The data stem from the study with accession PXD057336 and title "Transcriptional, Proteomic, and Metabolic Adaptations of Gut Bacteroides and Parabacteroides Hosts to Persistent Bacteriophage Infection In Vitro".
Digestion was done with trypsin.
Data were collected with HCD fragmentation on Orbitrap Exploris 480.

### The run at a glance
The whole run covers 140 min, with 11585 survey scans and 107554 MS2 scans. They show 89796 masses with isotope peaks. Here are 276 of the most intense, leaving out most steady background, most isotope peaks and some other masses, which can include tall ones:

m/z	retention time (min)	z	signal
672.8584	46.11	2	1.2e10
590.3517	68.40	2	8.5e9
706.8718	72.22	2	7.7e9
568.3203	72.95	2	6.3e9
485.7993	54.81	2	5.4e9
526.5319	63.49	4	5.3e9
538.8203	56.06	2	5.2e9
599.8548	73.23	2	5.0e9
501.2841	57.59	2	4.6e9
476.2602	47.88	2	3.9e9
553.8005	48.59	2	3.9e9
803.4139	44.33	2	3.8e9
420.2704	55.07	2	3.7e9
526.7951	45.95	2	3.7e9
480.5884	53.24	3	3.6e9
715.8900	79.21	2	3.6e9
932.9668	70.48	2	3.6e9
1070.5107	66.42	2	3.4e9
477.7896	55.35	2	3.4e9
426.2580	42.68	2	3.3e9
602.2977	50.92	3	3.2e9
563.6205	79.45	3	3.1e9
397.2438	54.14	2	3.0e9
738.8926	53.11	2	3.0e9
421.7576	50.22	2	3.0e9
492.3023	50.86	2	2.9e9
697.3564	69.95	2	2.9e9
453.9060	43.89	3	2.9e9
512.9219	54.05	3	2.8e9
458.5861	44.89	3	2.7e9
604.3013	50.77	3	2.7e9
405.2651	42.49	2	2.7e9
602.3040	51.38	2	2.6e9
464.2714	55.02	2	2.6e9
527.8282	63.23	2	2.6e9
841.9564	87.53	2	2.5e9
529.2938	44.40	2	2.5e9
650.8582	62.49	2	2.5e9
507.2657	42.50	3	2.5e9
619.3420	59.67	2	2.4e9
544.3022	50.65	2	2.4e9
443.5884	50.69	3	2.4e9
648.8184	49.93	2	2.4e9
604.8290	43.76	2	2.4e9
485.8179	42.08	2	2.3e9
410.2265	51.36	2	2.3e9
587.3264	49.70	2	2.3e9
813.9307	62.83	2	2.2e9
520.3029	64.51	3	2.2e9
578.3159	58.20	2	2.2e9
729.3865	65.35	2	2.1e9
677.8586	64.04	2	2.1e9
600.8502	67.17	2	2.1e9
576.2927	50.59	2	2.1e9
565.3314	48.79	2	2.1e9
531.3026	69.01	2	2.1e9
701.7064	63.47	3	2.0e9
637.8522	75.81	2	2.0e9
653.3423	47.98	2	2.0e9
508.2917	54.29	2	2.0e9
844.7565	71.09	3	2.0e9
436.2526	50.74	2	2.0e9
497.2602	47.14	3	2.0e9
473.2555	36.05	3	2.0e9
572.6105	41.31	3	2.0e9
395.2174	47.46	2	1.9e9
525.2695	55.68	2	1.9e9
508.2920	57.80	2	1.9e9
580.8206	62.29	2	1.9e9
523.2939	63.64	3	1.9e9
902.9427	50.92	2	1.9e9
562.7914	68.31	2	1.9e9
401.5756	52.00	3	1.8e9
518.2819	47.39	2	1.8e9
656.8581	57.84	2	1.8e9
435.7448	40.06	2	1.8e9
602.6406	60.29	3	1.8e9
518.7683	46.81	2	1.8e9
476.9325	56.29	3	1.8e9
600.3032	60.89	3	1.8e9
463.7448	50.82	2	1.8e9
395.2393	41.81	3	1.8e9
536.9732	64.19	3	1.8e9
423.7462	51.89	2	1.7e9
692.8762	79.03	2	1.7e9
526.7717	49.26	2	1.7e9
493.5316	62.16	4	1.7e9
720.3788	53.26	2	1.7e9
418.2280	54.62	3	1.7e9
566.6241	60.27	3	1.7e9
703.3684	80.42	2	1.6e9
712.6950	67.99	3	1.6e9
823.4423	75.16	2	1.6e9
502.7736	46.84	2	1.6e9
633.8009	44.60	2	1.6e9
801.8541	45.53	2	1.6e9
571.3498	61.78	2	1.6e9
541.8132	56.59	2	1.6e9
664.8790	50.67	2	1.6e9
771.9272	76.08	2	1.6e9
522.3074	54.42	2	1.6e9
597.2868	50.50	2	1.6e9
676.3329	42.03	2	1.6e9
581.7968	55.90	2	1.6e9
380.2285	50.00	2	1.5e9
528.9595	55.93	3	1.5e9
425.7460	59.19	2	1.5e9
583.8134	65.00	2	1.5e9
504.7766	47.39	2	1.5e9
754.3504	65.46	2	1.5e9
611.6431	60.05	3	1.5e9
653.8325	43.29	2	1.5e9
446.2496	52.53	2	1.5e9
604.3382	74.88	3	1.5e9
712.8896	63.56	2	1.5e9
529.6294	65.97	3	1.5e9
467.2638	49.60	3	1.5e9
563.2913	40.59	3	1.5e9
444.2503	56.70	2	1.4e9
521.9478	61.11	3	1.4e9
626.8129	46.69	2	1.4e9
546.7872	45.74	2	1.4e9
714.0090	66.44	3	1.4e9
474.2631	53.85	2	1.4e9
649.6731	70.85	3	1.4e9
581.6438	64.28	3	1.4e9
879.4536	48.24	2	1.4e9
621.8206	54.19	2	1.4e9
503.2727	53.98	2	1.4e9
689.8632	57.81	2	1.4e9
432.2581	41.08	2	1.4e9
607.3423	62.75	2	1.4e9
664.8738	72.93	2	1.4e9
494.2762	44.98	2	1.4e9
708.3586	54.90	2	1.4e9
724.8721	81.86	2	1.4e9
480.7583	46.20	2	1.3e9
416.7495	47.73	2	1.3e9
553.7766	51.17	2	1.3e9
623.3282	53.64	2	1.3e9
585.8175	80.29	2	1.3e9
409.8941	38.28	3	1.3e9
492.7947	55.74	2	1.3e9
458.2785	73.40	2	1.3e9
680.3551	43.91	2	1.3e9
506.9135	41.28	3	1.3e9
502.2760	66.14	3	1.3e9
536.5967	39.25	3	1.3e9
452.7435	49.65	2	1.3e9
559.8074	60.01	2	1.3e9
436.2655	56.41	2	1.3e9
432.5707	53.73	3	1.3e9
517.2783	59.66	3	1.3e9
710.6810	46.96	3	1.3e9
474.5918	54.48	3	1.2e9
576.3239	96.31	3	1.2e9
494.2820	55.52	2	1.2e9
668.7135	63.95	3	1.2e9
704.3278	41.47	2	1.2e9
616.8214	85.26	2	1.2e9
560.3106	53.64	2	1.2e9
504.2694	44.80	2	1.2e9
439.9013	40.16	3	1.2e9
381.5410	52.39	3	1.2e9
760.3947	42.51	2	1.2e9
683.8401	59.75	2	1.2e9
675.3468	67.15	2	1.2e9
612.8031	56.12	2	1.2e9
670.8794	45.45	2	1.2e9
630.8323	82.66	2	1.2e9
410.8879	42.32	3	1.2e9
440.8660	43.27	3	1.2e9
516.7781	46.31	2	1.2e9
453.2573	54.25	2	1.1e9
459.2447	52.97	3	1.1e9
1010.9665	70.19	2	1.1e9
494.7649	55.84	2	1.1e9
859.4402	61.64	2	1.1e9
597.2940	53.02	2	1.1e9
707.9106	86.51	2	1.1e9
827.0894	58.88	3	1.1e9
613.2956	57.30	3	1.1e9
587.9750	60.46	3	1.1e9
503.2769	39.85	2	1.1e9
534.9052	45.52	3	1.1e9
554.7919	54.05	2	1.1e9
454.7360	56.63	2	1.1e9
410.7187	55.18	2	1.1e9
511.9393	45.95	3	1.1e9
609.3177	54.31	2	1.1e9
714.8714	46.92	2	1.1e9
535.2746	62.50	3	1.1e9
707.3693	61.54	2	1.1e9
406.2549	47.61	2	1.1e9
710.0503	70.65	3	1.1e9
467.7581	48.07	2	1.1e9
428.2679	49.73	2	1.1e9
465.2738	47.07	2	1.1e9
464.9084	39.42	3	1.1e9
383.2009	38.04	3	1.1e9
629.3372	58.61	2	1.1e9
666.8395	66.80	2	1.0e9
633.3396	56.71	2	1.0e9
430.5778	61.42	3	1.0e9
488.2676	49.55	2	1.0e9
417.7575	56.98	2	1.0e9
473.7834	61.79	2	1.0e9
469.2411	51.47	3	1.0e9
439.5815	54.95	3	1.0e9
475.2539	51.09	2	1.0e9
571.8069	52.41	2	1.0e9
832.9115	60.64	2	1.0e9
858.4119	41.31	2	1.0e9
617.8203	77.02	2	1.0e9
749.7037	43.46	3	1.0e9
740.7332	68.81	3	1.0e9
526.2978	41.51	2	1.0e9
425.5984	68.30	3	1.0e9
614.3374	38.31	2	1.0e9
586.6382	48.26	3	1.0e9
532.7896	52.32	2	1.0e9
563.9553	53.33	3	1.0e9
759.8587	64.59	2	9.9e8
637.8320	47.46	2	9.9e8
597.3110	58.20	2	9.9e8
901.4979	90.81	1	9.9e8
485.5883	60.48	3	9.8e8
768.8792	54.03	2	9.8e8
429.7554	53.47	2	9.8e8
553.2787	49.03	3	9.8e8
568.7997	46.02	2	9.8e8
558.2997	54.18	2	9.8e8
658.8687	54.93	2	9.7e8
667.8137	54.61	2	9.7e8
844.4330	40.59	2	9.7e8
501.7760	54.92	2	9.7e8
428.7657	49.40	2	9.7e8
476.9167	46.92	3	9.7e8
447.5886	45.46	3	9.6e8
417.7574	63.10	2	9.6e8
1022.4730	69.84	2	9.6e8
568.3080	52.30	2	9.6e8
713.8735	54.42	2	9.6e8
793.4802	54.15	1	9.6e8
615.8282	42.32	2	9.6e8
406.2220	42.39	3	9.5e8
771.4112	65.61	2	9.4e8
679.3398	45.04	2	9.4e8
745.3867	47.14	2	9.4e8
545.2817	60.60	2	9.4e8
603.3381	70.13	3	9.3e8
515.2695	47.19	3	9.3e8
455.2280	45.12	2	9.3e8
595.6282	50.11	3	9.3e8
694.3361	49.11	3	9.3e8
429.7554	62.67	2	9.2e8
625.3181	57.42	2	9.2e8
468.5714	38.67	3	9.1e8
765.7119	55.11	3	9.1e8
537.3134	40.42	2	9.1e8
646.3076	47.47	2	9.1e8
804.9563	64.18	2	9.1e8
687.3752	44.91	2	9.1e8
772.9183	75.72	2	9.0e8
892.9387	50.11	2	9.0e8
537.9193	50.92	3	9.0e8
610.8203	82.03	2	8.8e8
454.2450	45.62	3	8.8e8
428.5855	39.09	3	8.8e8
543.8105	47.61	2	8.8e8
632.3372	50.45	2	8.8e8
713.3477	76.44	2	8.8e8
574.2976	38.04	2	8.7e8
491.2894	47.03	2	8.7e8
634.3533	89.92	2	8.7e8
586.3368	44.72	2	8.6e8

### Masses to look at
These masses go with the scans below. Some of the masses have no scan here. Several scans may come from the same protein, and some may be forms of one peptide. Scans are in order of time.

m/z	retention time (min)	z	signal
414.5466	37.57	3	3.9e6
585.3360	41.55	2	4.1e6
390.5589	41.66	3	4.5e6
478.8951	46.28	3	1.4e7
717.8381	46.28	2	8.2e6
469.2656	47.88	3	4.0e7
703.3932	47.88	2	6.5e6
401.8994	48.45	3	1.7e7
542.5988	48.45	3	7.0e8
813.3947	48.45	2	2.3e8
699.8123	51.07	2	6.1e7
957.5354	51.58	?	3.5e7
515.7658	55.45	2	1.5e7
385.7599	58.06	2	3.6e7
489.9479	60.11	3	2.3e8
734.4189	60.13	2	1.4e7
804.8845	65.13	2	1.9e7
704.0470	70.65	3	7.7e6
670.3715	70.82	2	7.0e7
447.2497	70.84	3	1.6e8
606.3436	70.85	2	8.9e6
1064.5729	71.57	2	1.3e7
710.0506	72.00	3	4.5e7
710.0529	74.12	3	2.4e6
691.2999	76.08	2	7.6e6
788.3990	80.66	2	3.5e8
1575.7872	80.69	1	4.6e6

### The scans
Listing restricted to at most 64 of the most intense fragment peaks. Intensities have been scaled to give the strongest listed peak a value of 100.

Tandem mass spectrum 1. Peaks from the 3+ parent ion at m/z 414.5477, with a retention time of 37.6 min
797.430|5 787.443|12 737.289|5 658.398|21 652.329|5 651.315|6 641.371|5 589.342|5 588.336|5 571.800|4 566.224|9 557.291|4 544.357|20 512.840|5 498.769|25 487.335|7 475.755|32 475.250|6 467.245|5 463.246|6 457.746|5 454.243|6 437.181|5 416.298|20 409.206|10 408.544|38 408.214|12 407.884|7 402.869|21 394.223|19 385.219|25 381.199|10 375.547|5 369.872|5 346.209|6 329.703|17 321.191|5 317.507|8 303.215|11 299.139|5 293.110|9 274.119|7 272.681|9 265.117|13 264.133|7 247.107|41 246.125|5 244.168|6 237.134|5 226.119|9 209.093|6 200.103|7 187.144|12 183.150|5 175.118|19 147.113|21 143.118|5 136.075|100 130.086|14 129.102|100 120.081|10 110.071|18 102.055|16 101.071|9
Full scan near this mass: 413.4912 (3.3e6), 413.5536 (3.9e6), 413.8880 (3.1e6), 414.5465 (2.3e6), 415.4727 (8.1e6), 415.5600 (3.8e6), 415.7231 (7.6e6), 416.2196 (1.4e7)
Peak annotations: 175.118: y1; 303.215: y2; 416.298: y3; 487.335: y4; 244.168: y4++; 544.357: y5; 272.681: y5++; 658.398: y6; 329.703: y6++; 787.443: y7; 394.223: y7++; 475.755: y8++; 317.507: y8+++; 557.291: y9++; 641.371: y6-NH3; 321.191: y6-NH3++; 385.219: y7-H2O++; 467.245: y8-NH3++; 274.119: b2-H2O; 437.181: b3-H2O; 566.224: b4-H2O; 737.289: b6-H2O; 101.071: a1; 264.133: a2; 408.544: precursor-H2O+++; 265.117: int. YE-CO; 293.110: int. YE; 102.055: immonium E; 136.075: immonium Y
Rank 1: QYYENGALKR (99%)

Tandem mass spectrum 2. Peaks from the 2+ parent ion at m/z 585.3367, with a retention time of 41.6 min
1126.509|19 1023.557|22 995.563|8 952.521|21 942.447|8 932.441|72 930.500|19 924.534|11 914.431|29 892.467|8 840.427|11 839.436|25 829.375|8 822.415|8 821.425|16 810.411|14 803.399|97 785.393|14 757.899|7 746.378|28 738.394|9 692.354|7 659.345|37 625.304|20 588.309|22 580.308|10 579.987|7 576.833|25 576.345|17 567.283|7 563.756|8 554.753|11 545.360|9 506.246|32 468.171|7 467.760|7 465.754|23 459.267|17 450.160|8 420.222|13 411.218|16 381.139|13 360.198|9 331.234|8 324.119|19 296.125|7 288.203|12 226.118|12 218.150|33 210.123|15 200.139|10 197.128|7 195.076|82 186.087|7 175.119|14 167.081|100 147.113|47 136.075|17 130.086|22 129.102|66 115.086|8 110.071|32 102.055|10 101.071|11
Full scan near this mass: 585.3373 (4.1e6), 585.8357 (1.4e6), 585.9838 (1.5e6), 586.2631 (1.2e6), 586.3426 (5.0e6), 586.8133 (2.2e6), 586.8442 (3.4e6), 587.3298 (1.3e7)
Peak annotations: 147.113: y1; 218.150: y2; 331.234: y3; 545.360: y5; 625.304: b5; 738.394: b6; 839.436: b7; 420.222: b7++; 952.521: b8; 1023.557: b9; 129.102: y1-H2O; 130.086: y1-NH3; 200.139: y2-H2O; 821.425: b7-H2O; 822.415: b7-NH3; 411.218: b7-H2O++; 467.760: b8-H2O++; 101.071: a1; 995.563: a9
Rank 1: QRQPDITLAK (99%)

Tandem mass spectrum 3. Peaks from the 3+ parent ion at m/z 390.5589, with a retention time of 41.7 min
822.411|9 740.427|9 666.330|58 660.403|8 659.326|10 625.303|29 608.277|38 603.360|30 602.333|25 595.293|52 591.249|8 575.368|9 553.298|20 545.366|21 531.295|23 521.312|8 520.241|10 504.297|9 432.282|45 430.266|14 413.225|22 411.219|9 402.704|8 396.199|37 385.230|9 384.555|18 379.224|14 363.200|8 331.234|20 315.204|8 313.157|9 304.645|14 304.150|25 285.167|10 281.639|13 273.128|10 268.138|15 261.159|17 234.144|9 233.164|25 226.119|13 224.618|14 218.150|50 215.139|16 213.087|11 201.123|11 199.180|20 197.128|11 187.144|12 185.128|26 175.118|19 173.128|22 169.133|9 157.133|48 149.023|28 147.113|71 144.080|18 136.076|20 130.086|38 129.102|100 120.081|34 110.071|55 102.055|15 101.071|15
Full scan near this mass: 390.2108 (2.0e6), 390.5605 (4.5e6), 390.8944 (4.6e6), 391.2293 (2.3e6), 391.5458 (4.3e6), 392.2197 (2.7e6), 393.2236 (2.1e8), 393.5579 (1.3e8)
The same neutral mass as scan 2, at another charge and at about the same time. Shared peaks include scan 2's b5, y1, y2, y3 and y5.
Peak annotations: 147.113: y1; 218.150: y2; 331.234: y3; 432.282: y4; 545.366: y5; 379.224: y7++; 521.312: y9++; 285.167: b2; 413.225: b3; 625.303: b5; 313.157: b5++; 129.102: y1-H2O; 130.086: y1-NH3; 201.123: y2-NH3; 740.427: y7-NH3; 268.138: b2-NH3; 396.199: b3-NH3; 608.277: b5-NH3; 304.150: b5-H2O++; 304.645: b5-NH3++; 822.411: b7-NH3; 411.219: b7-H2O++; 101.071: a1; 385.230: a3; 384.555: precursor-H2O+++
Rank 1: QRQPDITLAK (99%)

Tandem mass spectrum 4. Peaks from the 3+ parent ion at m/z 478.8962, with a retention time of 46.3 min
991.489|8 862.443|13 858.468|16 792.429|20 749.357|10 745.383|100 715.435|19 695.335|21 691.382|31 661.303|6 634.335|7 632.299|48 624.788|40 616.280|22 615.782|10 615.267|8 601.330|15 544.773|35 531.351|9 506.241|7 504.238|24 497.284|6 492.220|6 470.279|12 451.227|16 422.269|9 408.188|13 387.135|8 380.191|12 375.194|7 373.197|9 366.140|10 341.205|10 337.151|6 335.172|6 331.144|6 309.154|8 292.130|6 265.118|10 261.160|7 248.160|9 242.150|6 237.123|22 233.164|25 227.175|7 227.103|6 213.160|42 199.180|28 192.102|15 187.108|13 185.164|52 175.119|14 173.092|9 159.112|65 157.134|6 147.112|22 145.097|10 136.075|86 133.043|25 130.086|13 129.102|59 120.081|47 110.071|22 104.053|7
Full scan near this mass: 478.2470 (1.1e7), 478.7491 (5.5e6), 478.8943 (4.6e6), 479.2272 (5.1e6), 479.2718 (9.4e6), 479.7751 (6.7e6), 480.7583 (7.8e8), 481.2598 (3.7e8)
Peak annotations: 175.119: y1; 506.241: y4; 634.335: y5; 749.357: y6; 862.443: y7; 991.489: y8; 544.773: y9++; 624.788: y10++; 187.108: b2; 309.154: y5-NH3++; 615.782: y10-H2O++; 616.280: y10-NH3++; 159.112: a2; 387.135: int. C[Carbamidomethyl]PE; 104.053: immonium M; 133.043: immonium C(cam)
Rank 1: SVC[Carbamidomethyl]PELDKEAMR (99%)
Likely co-fragmented peptide: VLLQEAER, charge 2, m/z 479.27; its peaks: 213.160: b2; 504.238: y4; 632.299: y5; 745.383: y6; 858.468: y7

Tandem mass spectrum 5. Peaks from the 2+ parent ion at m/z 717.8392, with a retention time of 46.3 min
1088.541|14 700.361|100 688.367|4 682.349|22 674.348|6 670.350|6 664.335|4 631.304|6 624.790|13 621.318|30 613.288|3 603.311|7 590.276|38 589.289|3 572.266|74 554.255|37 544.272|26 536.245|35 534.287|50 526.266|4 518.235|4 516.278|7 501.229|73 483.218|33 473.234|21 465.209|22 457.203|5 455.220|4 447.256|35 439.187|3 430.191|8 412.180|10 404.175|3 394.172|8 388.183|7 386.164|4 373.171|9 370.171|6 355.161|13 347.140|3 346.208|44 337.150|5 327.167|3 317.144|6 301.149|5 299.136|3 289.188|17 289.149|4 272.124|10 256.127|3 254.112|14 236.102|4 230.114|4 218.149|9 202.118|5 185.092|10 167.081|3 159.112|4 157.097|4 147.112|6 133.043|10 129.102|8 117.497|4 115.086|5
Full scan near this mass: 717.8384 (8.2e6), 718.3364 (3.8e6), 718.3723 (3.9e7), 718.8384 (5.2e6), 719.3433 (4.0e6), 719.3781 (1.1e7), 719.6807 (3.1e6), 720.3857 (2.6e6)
Peak annotations: 1088.541: y9; 624.790: y10++; 347.140: b3; 159.112: a2; 133.043: immonium C(cam)
Rank 1: SVC[Carbamidomethyl]PELDKEAMR (50%) / anything else (50%)

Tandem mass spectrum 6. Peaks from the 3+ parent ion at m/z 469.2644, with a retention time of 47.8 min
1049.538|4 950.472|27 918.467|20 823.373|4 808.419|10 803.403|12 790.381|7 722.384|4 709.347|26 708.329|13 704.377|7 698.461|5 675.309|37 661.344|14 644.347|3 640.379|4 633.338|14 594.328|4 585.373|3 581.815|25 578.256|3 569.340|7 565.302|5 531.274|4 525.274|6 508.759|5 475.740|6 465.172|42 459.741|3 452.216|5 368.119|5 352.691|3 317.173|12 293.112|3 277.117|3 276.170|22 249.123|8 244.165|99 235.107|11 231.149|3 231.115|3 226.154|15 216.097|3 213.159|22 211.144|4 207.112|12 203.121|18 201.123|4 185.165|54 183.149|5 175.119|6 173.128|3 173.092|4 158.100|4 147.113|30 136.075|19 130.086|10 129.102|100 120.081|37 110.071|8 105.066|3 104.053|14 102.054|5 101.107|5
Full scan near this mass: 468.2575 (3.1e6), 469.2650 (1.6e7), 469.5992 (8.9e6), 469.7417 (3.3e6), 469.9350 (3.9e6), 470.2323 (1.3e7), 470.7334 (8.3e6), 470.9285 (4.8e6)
Peak annotations: 147.113: y1; 244.165: y2; 708.329: y6; 918.467: y8; 459.741: y8++; 213.159: b2; 585.373: b5; 698.461: b6; 581.815: b10++; 129.102: y1-H2O; 130.086: y1-NH3; 226.154: y2-H2O; 803.403: y7-H2O; 185.165: a2; 368.119: int. HDD; 465.172: int. PHDD; 675.309: int. PLPHDD; 101.107: immonium K; 110.071: immonium H; 120.081: immonium F
Rank 1: LVFKPLPHDDPK (99%)

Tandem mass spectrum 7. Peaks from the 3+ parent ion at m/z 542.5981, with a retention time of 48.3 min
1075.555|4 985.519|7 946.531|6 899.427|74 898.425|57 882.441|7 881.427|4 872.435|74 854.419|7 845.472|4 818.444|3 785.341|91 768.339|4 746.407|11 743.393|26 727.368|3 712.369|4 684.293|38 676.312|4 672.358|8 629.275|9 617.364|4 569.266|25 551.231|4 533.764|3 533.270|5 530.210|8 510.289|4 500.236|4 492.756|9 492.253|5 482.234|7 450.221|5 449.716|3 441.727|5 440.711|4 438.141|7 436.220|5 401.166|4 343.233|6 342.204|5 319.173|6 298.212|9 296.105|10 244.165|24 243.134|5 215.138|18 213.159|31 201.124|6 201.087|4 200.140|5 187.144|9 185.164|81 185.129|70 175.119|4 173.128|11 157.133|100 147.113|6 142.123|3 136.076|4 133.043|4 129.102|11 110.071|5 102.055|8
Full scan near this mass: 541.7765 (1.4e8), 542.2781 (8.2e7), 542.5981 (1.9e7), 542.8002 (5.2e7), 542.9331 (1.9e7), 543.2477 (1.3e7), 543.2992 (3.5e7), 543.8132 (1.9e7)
Peak annotations: 147.113: y1; 617.364: y5; 746.407: y6; 845.472: y7; 946.531: y8; 1075.555: y9; 438.141: b3; 551.231: b4; 129.102: y1-H2O; 133.043: a1; 296.105: a2; 102.055: immonium E; 136.076: immonium Y
Rank 1: C[Carbamidomethyl]YNIETVEDQKVK (90%)
Likely co-fragmented peptide: AIITDSYSGR, charge 2, m/z 541.78; its peaks: 175.119: y1; 185.129: b2; 298.212: b3; 319.173: y3; 482.234: y4; 569.266: y5; 684.293: y6; 785.341: y7; 898.425: y8

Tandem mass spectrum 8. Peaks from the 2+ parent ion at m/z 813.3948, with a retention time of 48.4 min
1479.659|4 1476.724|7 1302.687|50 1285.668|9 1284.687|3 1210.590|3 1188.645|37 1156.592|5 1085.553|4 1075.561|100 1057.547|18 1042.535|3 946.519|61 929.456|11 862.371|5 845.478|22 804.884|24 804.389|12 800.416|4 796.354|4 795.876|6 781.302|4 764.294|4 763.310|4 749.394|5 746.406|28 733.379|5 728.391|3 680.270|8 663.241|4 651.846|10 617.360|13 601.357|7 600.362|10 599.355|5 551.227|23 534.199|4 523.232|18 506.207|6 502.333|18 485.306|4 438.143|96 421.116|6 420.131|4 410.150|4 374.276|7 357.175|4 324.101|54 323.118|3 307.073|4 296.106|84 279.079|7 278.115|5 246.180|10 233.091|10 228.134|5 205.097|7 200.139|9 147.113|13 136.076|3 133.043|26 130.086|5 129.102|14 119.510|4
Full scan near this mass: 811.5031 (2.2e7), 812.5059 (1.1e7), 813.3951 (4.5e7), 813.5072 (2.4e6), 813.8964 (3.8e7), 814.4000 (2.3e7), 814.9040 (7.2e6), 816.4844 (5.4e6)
The same neutral mass as scan 7, in a different charge state and at about the same time. Recurring here: that scan's b3, b4, y1, y5, y6, y7, y8 and y9.
Peak annotations: 147.113: y1; 246.180: y2; 374.276: y3; 502.333: y4; 617.360: y5; 746.406: y6; 845.478: y7; 946.519: y8; 1075.561: y9; 1188.645: y10; 1302.687: y11; 651.846: y11++; 733.379: y12++; 324.101: b2; 438.143: b3; 551.227: b4; 680.270: b5; 129.102: y1-H2O; 130.086: y1-NH3; 485.306: y4-NH3; 599.355: y5-H2O; 728.391: y6-H2O; 1057.547: y9-H2O; 1284.687: y11-H2O; 1285.668: y11-NH3; 420.131: b3-H2O; 421.116: b3-NH3; 534.199: b4-NH3; 663.241: b5-NH3; 763.310: b6-H2O; 764.294: b6-NH3; 862.371: b7-H2O; 133.043: a1; 296.106: a2; 410.150: a3; 523.232: a4; 804.389: precursor-H2O++; 804.884: precursor-NH3++; 200.139: int. NI-CO; 228.134: int. NI; 278.115: int. YN; 357.175: int. NIE; 136.076: immonium Y
Rank 1: C[Carbamidomethyl]YNIETVEDQKVK (99%)

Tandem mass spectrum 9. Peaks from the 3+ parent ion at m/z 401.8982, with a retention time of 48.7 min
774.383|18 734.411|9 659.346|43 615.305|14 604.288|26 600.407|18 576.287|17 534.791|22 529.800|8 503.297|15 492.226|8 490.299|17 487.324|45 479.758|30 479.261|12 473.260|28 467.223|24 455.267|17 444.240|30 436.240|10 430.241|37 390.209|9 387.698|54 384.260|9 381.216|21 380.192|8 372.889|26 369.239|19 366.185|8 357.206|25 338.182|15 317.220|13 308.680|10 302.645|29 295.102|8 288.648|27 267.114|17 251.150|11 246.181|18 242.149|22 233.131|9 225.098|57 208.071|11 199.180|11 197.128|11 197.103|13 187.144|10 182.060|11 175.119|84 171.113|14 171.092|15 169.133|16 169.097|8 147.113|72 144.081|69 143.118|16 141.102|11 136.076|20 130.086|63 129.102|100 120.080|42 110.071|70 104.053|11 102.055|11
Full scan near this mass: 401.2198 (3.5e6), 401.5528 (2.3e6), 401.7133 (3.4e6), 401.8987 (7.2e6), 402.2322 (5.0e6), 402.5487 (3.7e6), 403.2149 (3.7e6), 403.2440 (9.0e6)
Peak annotations: 147.113: y1; 246.181: y2; 487.324: y4; 600.407: y5; 372.889: y11+++; 129.102: y1-H2O; 130.086: y1-NH3; 104.053: immonium M
Rank 1: SMGTGIGLQLVK (75%) / anything else (25%)

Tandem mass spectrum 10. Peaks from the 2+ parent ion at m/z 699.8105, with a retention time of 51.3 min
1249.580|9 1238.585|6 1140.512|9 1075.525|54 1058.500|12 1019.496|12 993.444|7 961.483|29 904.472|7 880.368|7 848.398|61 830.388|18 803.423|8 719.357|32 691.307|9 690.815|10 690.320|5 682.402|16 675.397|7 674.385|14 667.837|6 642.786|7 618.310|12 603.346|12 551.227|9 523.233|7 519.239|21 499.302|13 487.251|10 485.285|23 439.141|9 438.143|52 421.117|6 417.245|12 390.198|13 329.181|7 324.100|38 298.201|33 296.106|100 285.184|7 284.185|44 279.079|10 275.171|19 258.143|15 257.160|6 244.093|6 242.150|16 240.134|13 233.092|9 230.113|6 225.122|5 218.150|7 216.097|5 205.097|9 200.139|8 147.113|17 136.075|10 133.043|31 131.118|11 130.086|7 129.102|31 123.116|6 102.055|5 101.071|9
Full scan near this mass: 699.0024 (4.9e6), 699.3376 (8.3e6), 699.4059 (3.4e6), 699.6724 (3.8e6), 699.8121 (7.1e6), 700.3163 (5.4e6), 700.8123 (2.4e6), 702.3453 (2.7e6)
Relative to scan 7, this peptide measures about 227.17 Da lighter. The peaks in common include that scan's b3, b4 and y1. Shifted by that mass: scan 7's y5 to 390.198 (y3 here), y6 to 519.239 (y4 here), y7 to 618.310 (y5 here), y8 to 719.357 (y6 here), y9 to 848.398 (y7 here).
Peak annotations: 147.113: y1; 275.171: y2; 390.198: y3; 519.239: y4; 618.310: y5; 719.357: y6; 848.398: y7; 961.483: y8; 1075.525: y9; 1238.585: y10; 324.100: b2; 438.143: b3; 551.227: b4; 129.102: y1-H2O; 130.086: y1-NH3; 257.160: y2-H2O; 258.143: y2-NH3; 830.388: y7-H2O; 1058.500: y9-NH3; 421.117: b3-NH3; 133.043: a1; 296.106: a2; 523.233: a4; 216.097: int. DQ-CO; 244.093: int. DQ; 101.071: immonium Q; 102.055: immonium E; 136.075: immonium Y
Rank 1: C[Carbamidomethyl]YNIETVEDQK (99%)
Likely co-fragmented peptide: IQSMTNTATQDTEASVAQAK, charge 3, m/z 699.00; its peaks: 218.150: y2; 242.150: b2; 329.181: b3; 417.245: y4; 603.346: y6; 674.385: y7; 803.423: y8; 904.472: y9; 1019.496: y10

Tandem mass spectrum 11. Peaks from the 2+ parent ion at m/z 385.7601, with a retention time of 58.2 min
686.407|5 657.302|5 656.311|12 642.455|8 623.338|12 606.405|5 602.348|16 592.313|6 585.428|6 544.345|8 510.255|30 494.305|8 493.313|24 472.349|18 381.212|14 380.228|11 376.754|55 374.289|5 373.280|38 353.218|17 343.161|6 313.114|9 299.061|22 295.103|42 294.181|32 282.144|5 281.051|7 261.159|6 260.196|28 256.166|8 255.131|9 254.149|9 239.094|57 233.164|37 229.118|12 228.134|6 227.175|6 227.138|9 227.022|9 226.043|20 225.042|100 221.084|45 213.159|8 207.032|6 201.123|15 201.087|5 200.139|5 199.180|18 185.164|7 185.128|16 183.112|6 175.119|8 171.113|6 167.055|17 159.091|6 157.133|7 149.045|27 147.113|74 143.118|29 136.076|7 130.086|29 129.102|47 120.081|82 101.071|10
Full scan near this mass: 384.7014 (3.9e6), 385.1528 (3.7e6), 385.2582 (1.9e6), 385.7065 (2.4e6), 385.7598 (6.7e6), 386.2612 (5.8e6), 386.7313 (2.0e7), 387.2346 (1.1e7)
Peak annotations: 147.113: y1; 260.196: y2; 373.280: y3; 472.349: y4; 585.428: y5; 642.455: y6; 129.102: y1-H2O; 130.086: y1-NH3; 282.144: b3-NH3; 380.228: b4-H2O; 381.212: b4-NH3; 493.313: b5-H2O; 101.071: a1; 376.754: precursor-H2O++
Rank 1: QGLVLIK (95%)

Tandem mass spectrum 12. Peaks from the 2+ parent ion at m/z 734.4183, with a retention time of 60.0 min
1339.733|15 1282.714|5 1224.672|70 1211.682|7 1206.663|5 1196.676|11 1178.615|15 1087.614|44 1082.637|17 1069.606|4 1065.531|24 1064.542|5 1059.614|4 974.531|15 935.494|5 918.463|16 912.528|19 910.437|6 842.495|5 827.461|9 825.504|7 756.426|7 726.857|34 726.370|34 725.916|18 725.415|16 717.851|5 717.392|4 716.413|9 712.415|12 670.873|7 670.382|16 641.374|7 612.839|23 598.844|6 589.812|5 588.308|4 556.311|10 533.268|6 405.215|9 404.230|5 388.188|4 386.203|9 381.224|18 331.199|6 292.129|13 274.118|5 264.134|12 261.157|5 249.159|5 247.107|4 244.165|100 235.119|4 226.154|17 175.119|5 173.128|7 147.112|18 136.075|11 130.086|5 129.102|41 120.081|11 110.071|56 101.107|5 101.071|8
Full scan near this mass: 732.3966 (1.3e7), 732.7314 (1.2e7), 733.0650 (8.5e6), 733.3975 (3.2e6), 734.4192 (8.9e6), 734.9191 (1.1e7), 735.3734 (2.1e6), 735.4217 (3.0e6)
Peak annotations: 147.112: y1; 244.165: y2; 381.224: y3; 641.374: y5; 712.415: y6; 825.504: y7; 912.528: y8; 1082.637: y10; 1211.682: y11; 1282.714: y12; 1339.733: y13; 386.203: b4; 556.311: b6; 756.426: b8; 827.461: b9; 974.531: b10; 1087.614: b11; 1224.672: b12; 612.839: b12++; 129.102: y1-H2O; 130.086: y1-NH3; 226.154: y2-H2O; 1069.606: b11-H2O; 1206.663: b12-H2O; 101.107: a1; 1059.614: a11; 1196.676: a12; 725.415: precursor-H2O++; 235.119: int. HP; 261.157: int. FL; 110.071: immonium H; 120.081: immonium F; 725.916: precursor-H2O++ isotope
Rank 1: KGAEGLSIAFLHPK (99%)

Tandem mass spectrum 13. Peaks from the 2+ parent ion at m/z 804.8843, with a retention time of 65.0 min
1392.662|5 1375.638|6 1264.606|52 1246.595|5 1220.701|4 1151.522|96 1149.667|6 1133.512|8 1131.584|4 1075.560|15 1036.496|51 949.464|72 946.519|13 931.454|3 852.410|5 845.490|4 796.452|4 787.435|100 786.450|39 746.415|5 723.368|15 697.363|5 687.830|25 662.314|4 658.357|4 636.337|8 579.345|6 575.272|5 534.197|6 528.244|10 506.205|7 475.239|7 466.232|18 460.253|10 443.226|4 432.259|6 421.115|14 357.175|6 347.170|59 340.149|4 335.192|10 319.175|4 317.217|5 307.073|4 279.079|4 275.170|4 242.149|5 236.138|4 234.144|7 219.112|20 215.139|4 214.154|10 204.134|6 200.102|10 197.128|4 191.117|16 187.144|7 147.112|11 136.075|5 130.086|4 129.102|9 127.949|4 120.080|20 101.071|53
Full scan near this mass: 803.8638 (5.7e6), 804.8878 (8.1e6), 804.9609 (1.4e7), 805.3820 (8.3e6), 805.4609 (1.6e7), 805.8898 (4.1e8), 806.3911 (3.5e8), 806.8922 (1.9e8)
Peak annotations: 147.112: y1; 946.519: y8; 1075.560: y9; 307.073: b2; 421.115: b3; 534.197: b4; 129.102: y1-H2O; 130.086: y1-NH3; 279.079: a2; 506.205: a4; 101.071: immonium Q; 136.075: immonium Y
Rank 1: C[Pyro-carbamidomethyl]YNIETVEDQKVK (40%) / anything else (60%)

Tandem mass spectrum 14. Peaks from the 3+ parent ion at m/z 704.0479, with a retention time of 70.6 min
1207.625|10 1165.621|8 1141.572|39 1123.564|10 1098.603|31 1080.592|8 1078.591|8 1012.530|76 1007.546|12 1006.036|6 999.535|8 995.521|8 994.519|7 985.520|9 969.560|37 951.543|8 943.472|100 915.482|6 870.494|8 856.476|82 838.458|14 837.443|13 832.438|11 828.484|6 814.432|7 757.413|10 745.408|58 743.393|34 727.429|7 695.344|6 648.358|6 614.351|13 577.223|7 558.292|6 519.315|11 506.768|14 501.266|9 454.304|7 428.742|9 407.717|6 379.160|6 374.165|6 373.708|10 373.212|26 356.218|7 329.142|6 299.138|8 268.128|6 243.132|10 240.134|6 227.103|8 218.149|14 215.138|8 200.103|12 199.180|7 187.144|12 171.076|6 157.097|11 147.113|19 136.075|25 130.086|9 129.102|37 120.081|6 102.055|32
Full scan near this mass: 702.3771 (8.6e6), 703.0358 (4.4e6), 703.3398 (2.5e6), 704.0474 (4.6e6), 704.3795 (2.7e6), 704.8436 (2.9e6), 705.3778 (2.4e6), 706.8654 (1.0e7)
Peak annotations: 147.113: y1; 218.149: y2; 519.315: y5; 648.358: y6; 745.408: y7; 832.438: y8; 915.482: y9; 1012.530: y10; 506.768: y10++; 1141.572: y11; 1006.036: y19++; 157.097: b2; 501.266: b5; 614.351: b6; 743.393: b7; 856.476: b8; 428.742: b8++; 969.560: b9; 1098.603: b10; 130.086: y1-NH3; 814.432: y8-H2O; 407.717: y8-H2O++; 994.519: y10-H2O; 1123.564: y11-H2O; 838.458: b8-H2O; 951.543: b9-H2O; 1080.592: b10-H2O; 129.102: a2; 828.484: a8; 171.076: int. T[Dehydrated]S; 187.144: int. TI-CO; 215.138: int. TI; 227.103: int. EP; 243.132: int. IE; 268.128: int. PT[Dehydrated]S; 356.218: int. IEL; 102.055: immonium E; 995.521: y10-H2O isotope
Rank 1: VGDTKIELLEPT[Dehydrated]SPESTIAK (60%) / VGDTKIELLEPTS[Dehydrated]PESTIAK (25%)

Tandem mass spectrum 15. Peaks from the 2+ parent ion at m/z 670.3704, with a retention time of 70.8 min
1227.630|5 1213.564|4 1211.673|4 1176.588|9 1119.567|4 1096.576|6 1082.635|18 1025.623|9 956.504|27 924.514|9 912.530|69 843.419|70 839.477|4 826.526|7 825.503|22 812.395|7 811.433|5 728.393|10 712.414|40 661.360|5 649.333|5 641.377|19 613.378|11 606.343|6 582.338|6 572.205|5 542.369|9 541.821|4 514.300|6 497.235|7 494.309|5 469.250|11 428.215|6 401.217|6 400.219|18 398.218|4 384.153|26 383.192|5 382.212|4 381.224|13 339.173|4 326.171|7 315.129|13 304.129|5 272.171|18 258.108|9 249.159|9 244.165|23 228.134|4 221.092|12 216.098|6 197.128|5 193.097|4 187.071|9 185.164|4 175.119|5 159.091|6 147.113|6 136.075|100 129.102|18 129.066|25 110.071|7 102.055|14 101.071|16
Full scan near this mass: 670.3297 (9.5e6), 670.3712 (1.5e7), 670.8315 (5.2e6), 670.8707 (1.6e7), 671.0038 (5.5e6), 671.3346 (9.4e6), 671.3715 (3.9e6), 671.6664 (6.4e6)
Relative to scan 12, this peptide measures about 128.10 Da lighter. The peaks in common include scan 12's y2, y3, y5, y6, y7, y8, y10 and y11. Shifted by that mass: scan 12's b4 to 258.108 (b3 here), b6 to 428.215 (b5 here), b12 to 1096.576 (b11 here).
Peak annotations: 147.113: y1; 244.165: y2; 381.224: y3; 494.309: y4; 641.377: y5; 712.414: y6; 825.503: y7; 912.530: y8; 1025.623: y9; 1082.635: y10; 541.821: y10++; 1211.673: y11; 606.343: y11++; 129.066: b2; 258.108: b3; 315.129: b4; 428.215: b5; 1096.576: b11; 129.102: y1-H2O; 497.235: b6-H2O; 101.071: a2; 400.219: a5; 661.360: precursor-H2O++; 398.218: int. FLH; 102.055: immonium E; 110.071: immonium H
Rank 1: GAEGLSIAFLHPK (99%)
Likely co-fragmented peptide: YGYIDDVIEPR, charge 2, m/z 670.33; its peaks: 175.119: y1; 221.092: b2; 272.171: y2; 384.153: b3; 401.217: y3; 514.300: y4; 728.393: y6; 843.419: y7; 956.504: y8; 1119.567: y9; 1176.588: y10

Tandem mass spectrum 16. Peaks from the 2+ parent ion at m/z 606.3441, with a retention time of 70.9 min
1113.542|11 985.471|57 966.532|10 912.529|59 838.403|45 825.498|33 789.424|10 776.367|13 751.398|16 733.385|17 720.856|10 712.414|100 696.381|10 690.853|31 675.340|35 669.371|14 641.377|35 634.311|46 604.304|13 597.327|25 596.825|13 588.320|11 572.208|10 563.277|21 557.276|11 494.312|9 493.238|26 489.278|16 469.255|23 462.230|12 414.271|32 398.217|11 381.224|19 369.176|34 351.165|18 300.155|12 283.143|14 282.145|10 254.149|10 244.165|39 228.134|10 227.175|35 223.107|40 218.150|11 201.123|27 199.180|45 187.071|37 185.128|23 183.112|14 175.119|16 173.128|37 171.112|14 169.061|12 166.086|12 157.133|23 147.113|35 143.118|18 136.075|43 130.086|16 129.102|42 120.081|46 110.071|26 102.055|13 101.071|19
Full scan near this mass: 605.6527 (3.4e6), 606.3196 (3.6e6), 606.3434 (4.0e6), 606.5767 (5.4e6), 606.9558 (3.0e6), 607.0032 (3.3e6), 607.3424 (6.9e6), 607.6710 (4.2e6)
Against scan 15, the neutral mass is about 128.05 Da lighter. The two peak together, so the shorter may have broken off the longer in the ion source. The peaks in common include scan 15's y1, y2, y3, y4, y5, y6, y7 and y8. Shifted by that mass: scan 15's b4 to 187.071 (b2 here), b5 to 300.155 (b3 here).
Peak annotations: 147.113: y1; 244.165: y2; 381.224: y3; 494.312: y4; 641.377: y5; 712.414: y6; 825.498: y7; 912.529: y8; 187.071: b2; 300.155: b3; 129.102: y1-H2O; 130.086: y1-NH3; 169.061: b2-H2O; 282.145: b3-H2O; 369.176: b4-H2O; 102.055: a1; 398.217: int. FLH; 469.255: int. AFLH; 110.071: immonium H; 120.081: immonium F
Rank 1: EGLSIAFLHPK (99%)

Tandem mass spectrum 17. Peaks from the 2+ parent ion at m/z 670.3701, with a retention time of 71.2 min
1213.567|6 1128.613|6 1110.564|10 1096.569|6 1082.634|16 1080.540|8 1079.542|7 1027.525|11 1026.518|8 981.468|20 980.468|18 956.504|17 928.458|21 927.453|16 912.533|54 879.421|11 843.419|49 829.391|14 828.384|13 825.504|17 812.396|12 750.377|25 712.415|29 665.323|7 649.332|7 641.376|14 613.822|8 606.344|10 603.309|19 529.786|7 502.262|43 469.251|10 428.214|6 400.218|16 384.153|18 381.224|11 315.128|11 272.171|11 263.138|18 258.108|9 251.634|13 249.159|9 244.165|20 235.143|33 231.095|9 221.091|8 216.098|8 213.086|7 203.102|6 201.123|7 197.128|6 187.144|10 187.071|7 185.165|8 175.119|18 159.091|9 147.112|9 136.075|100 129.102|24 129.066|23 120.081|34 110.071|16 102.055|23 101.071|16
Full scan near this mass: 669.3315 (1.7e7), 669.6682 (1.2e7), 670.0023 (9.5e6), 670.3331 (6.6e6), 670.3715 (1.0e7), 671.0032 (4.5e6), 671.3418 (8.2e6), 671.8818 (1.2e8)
Same precursor as scan 15 and at about the same time. Recurring here: scan 15's y2, y3, y5, y6, y7, y8, y10 and y11++.
Peak annotations: 147.112: y1; 244.165: y2; 381.224: y3; 641.376: y5; 712.415: y6; 825.504: y7; 912.533: y8; 1082.634: y10; 606.344: y11++; 129.066: b2; 258.108: b3; 315.128: b4; 428.214: b5; 1096.569: b11; 129.102: y1-H2O; 101.071: a2; 400.218: a5; 102.055: immonium E; 110.071: immonium H; 120.081: immonium F
Rank 1: GAEGLSIAFLHPK (99%)
Likely co-fragmented peptide: VYLAEHDVVTEFTPTER, charge 3, m/z 669.33; its peaks: 175.119: y1; 263.138: b2; 502.262: y4; 603.309: y5; 750.377: y6; 828.384: b7; 879.421: y7; 927.453: b8; 980.468: y8; 1026.518: b9; 1079.542: y9

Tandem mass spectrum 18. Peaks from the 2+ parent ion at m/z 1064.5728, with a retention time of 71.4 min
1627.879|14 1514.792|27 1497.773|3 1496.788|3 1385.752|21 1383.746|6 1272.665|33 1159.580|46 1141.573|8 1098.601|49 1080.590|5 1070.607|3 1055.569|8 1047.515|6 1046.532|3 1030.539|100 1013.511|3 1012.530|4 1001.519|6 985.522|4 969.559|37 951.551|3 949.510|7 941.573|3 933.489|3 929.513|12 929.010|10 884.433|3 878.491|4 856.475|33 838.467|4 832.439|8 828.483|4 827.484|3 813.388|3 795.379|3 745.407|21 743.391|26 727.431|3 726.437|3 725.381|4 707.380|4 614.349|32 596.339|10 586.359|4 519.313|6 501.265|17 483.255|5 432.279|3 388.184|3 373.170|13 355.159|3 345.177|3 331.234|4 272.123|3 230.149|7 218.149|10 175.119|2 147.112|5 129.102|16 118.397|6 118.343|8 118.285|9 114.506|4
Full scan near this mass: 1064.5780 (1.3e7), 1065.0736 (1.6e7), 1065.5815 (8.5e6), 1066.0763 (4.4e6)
Peak annotations: 147.112: y1; 218.149: y2; 331.234: y3; 432.279: y4; 519.313: y5; 745.407: y7; 832.439: y8; 933.489: y9; 1030.539: y10; 1159.580: y11; 1272.665: y12; 1385.752: y13; 1514.792: y14; 1627.879: y15; 878.491: y16++; 929.010: y17++; 272.123: b3; 373.170: b4; 501.265: b5; 614.349: b6; 743.391: b7; 856.475: b8; 969.559: b9; 1098.601: b10; 1012.530: y10-H2O; 1013.511: y10-NH3; 1141.573: y11-H2O; 1496.788: y14-H2O; 1497.773: y14-NH3; 355.159: b4-H2O; 483.255: b5-H2O; 596.339: b6-H2O; 725.381: b7-H2O; 838.467: b8-H2O; 951.551: b9-H2O; 1080.590: b10-H2O; 129.102: a2; 345.177: a4; 586.359: a6; 828.483: a8; 1070.607: a10; 1055.569: precursor-H2O++; 230.149: int. TK; 929.513: y17++ isotope
Rank 1: VGDTKIELLEPTSPESTIAK (99%)

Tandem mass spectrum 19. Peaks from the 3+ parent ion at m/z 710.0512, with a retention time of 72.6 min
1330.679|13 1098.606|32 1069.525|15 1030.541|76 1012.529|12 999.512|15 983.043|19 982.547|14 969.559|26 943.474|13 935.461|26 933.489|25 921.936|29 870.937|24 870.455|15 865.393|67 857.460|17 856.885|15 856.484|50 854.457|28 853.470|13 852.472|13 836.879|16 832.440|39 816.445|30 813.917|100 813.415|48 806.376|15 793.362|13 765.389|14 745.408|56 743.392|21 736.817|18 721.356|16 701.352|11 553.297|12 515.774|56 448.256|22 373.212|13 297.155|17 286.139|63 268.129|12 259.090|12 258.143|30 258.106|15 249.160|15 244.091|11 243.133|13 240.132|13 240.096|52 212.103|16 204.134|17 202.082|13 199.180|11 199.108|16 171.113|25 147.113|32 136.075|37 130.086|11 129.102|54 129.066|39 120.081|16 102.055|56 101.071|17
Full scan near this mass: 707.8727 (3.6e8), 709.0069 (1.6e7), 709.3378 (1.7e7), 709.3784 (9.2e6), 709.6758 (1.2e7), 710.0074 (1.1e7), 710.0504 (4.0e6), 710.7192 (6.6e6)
The same neutral mass as scan 18, at another charge. Shared peaks include scan 18's b8, b9, b10, y1, y7, y8, y9 and y10.
Peak annotations: 147.113: y1; 745.408: y7; 373.212: y7++; 832.440: y8; 933.489: y9; 1030.541: y10; 515.774: y10++; 743.392: b7; 856.484: b8; 969.559: b9; 1098.606: b10; 130.086: y1-NH3; 1012.529: y10-H2O; 129.102: a2; 268.129: int. PTS-H2O; 286.139: int. PTS; 102.055: immonium E
Rank 1: VGDTKIELLEPTSPESTIAK (90%)

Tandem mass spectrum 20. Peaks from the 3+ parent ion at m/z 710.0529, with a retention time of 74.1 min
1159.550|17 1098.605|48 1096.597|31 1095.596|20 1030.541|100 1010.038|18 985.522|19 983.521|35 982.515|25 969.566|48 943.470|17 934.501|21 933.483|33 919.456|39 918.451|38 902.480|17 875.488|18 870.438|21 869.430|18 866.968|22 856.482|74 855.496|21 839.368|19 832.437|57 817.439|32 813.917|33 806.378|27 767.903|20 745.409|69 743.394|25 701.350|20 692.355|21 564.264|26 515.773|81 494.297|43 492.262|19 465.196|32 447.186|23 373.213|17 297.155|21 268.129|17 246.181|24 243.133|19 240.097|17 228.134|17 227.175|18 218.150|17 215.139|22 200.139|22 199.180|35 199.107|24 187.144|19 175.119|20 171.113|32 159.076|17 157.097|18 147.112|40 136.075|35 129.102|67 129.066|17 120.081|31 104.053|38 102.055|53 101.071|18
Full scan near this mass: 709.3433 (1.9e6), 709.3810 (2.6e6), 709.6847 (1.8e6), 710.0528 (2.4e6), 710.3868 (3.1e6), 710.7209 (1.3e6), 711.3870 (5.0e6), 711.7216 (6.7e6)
Same precursor as scan 19. Recurring here: scan 19's b10, y1, y7, y7++, y8, y9, y10 and y10++.
Peak annotations: 147.112: y1; 218.150: y2; 745.409: y7; 373.213: y7++; 832.437: y8; 933.483: y9; 1030.541: y10; 515.773: y10++; 157.097: b2; 743.394: b7; 856.482: b8; 969.566: b9; 1098.605: b10; 200.139: y2-H2O; 982.515: b19-H2O++; 129.102: a2; 102.055: immonium E
Rank 1: VGDTKIELLEPTSPESTIAK (99%)

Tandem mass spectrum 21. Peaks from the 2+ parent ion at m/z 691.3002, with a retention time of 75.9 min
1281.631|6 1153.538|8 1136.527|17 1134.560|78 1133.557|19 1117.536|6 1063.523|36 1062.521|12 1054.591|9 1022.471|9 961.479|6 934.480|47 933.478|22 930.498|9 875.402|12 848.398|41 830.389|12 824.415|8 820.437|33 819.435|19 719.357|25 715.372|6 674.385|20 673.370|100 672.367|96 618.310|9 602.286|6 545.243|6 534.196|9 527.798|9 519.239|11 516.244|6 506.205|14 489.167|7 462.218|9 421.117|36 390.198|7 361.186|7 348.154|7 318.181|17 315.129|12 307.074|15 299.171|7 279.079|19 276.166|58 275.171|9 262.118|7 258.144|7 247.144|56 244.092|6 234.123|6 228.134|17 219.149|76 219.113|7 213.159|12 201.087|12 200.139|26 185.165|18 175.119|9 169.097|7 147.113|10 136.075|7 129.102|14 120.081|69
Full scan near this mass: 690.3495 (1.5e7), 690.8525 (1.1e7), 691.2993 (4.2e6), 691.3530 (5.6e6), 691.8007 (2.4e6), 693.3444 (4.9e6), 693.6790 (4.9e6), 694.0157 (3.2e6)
Compared with scan 10, this peptide measures about 17.02 Da lighter. Recurring here: scan 10's y1, y2, y3, y4, y5, y6, y7 and y8. Shifted by that mass: scan 10's b2 to 307.074, b3 to 421.117, b4 to 534.196.
Peak annotations: 147.113: y1; 275.171: y2; 390.198: y3; 519.239: y4; 618.310: y5; 719.357: y6; 848.398: y7; 961.479: y8; 307.074: b2; 421.117: b3; 534.196: b4; 129.102: y1-H2O; 258.144: y2-NH3; 830.389: y7-H2O; 279.079: a2; 506.205: a4; 136.075: immonium Y
Rank 1: C[Pyro-carbamidomethyl]YNIETVEDQK (75%) / anything else (25%)

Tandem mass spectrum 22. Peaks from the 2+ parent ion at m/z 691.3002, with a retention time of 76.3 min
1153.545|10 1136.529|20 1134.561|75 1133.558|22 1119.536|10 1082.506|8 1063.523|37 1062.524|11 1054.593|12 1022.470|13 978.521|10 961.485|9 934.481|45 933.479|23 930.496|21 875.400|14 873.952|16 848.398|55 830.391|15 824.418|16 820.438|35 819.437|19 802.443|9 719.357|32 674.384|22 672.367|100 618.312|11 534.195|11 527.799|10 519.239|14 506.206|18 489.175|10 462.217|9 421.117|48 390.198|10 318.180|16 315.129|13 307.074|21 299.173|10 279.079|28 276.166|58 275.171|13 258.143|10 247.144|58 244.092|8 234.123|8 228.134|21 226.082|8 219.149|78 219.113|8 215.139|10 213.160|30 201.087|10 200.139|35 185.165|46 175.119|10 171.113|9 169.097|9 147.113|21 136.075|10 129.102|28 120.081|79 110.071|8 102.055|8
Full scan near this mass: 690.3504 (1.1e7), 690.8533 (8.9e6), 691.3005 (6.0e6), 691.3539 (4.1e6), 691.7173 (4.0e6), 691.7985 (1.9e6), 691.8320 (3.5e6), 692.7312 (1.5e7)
Compared with scan 10, the neutral mass is about 17.02 Da lighter. Recurring here: that scan's y1, y2, y3, y4, y5, y6, y7 and y8. Moved by the same mass: that scan's b2 to 307.074, b3 to 421.117.
Peak annotations: 147.113: y1; 275.171: y2; 390.198: y3; 519.239: y4; 618.312: y5; 719.357: y6; 848.398: y7; 961.485: y8; 307.074: b2; 421.117: b3; 129.102: y1-H2O; 258.143: y2-NH3; 830.391: y7-H2O; 279.079: a2; 102.055: immonium E; 136.075: immonium Y
Rank 1: C[Pyro-carbamidomethyl]YNIETVEDQK (75%) / anything else (25%)

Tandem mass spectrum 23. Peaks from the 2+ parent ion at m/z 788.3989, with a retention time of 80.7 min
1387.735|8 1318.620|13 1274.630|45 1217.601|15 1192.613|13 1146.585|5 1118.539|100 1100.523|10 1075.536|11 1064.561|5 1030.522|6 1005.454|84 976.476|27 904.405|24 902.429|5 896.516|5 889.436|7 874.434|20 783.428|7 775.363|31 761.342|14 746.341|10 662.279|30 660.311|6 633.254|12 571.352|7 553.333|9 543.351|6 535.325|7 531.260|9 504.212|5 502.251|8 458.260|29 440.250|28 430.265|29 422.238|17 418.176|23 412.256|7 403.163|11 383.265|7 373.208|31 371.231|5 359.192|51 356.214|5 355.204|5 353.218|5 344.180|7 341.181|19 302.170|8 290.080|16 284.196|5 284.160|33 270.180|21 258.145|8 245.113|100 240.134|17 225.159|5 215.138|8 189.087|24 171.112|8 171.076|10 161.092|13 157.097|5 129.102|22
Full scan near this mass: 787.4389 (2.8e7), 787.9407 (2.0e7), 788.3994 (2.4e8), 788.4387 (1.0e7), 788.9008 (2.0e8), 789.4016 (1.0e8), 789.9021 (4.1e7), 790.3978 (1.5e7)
Peak annotations: 245.113: y2; 373.208: y3; 502.251: y4; 662.279: y5; 775.363: y6; 904.405: y7; 1005.454: y8; 1118.539: y9; 1217.601: y10; 1274.630: y11; 189.087: b2; 302.170: b3; 359.192: b4; 458.260: b5; 1100.523: y9-H2O; 171.076: b2-H2O; 284.160: b3-H2O; 341.181: b4-H2O; 440.250: b5-H2O; 553.333: b6-H2O; 783.428: b8-H2O; 896.516: b9-H2O; 161.092: a2; 430.265: a5; 129.102: int. GV-CO; 157.097: int. GV; 171.112: int. LG; 215.138: int. TL; 240.134: int. EK-H2O; 258.145: int. EK; 270.180: int. LGV; 290.080: int. C[Carbamidomethyl]E; 344.180: int. LTE; 371.231: int. TLGV; 383.265: int. LGVL; 403.163: int. ELC[Carbamidomethyl]; 418.176: int. C[Carbamidomethyl]EK; 504.212: int. TELC[Carbamidomethyl]; 531.260: int. LC[Carbamidomethyl]EK
Rank 1: STLGVLTELC[Carbamidomethyl]EKPE (99%)

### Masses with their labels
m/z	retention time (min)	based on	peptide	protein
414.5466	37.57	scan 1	QYYENGALKR	TonB family protein (A0A3E4IDD5)
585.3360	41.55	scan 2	QRQPDITLAK	UDP-glucuronate decarboxylase (A0A6N2UFX8)
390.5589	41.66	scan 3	QRQPDITLAK	UDP-glucuronate decarboxylase (A0A6N2UFX8)
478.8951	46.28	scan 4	SVC[Carbamidomethyl]PELDKEAMR	TonB family protein (A0A3E4IDD5)
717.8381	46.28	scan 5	SVC[Carbamidomethyl]PELDKEAMR (uncertain)	TonB family protein (A0A3E4IDD5), if the peptide is right
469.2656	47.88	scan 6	LVFKPLPHDDPK	UDP-glucuronate decarboxylase (A0A6N2UFX8)
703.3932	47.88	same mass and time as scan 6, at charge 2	LVFKPLPHDDPK	UDP-glucuronate decarboxylase (A0A6N2UFX8)
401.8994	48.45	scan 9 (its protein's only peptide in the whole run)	SMGTGIGLQLVK (uncertain)	histidine kinase (A0A6I2NR37), if the peptide is right (rests on one peptide)
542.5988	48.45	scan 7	C[Carbamidomethyl]YNIETVEDQKVK	mce
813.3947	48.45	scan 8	C[Carbamidomethyl]YNIETVEDQKVK	mce
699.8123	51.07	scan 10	C[Carbamidomethyl]YNIETVEDQK	mce
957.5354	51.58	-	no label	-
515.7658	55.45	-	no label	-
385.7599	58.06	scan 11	QGLVLIK	TonB family protein (A0A3E4IDD5)
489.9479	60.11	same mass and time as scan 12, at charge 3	KGAEGLSIAFLHPK	mce
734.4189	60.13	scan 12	KGAEGLSIAFLHPK	mce
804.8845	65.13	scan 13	C[Pyro-carbamidomethyl]YNIETVEDQKVK (only a guess)	mce, if the peptide is right
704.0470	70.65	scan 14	VGDTKIELLEPT[Dehydrated]SPESTIAK (site uncertain)	mce
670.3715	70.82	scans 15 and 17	GAEGLSIAFLHPK	mce
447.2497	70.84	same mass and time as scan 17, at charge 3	GAEGLSIAFLHPK	mce
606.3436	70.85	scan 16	EGLSIAFLHPK	mce
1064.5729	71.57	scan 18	VGDTKIELLEPTSPESTIAK	mce
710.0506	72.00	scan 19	VGDTKIELLEPTSPESTIAK	mce
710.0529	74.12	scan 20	VGDTKIELLEPTSPESTIAK	mce
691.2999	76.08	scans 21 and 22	C[Pyro-carbamidomethyl]YNIETVEDQK (uncertain)	mce, if the peptide is right
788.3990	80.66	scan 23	STLGVLTELC[Carbamidomethyl]EKPE	mce
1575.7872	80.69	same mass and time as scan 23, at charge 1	STLGVLTELC[Carbamidomethyl]EKPE	mce

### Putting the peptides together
- Scans 1, 4 and 11: 3 peptides of TonB family protein (DWX27_14185, A0A3E4IDD5, Bacteroides intestinalis). These scans cover residues 78-87, 146-152 and 169-180 of its 213 residues. Scan 5 may belong here too.
- Scans 2, 3 and 6: 2 peptides of UDP-glucuronate decarboxylase (BILFYP9_01996, A0A6N2UFX8, Bacteroides intestinalis). These scans cover residues 264-285 of its 314 residues.
- Scans 7, 8, 10, 12, 14, 15, 16, 17, 18, 19, 20 and 23: 7 peptides of Methylmalonyl-CoA epimerase (mce, A0AB37MDU6, Bacteroides intestinalis). These scans cover residues 31-43, 49-68 and 109-136 of its 136 residues. Scans 13, 21 and 22 may belong here too.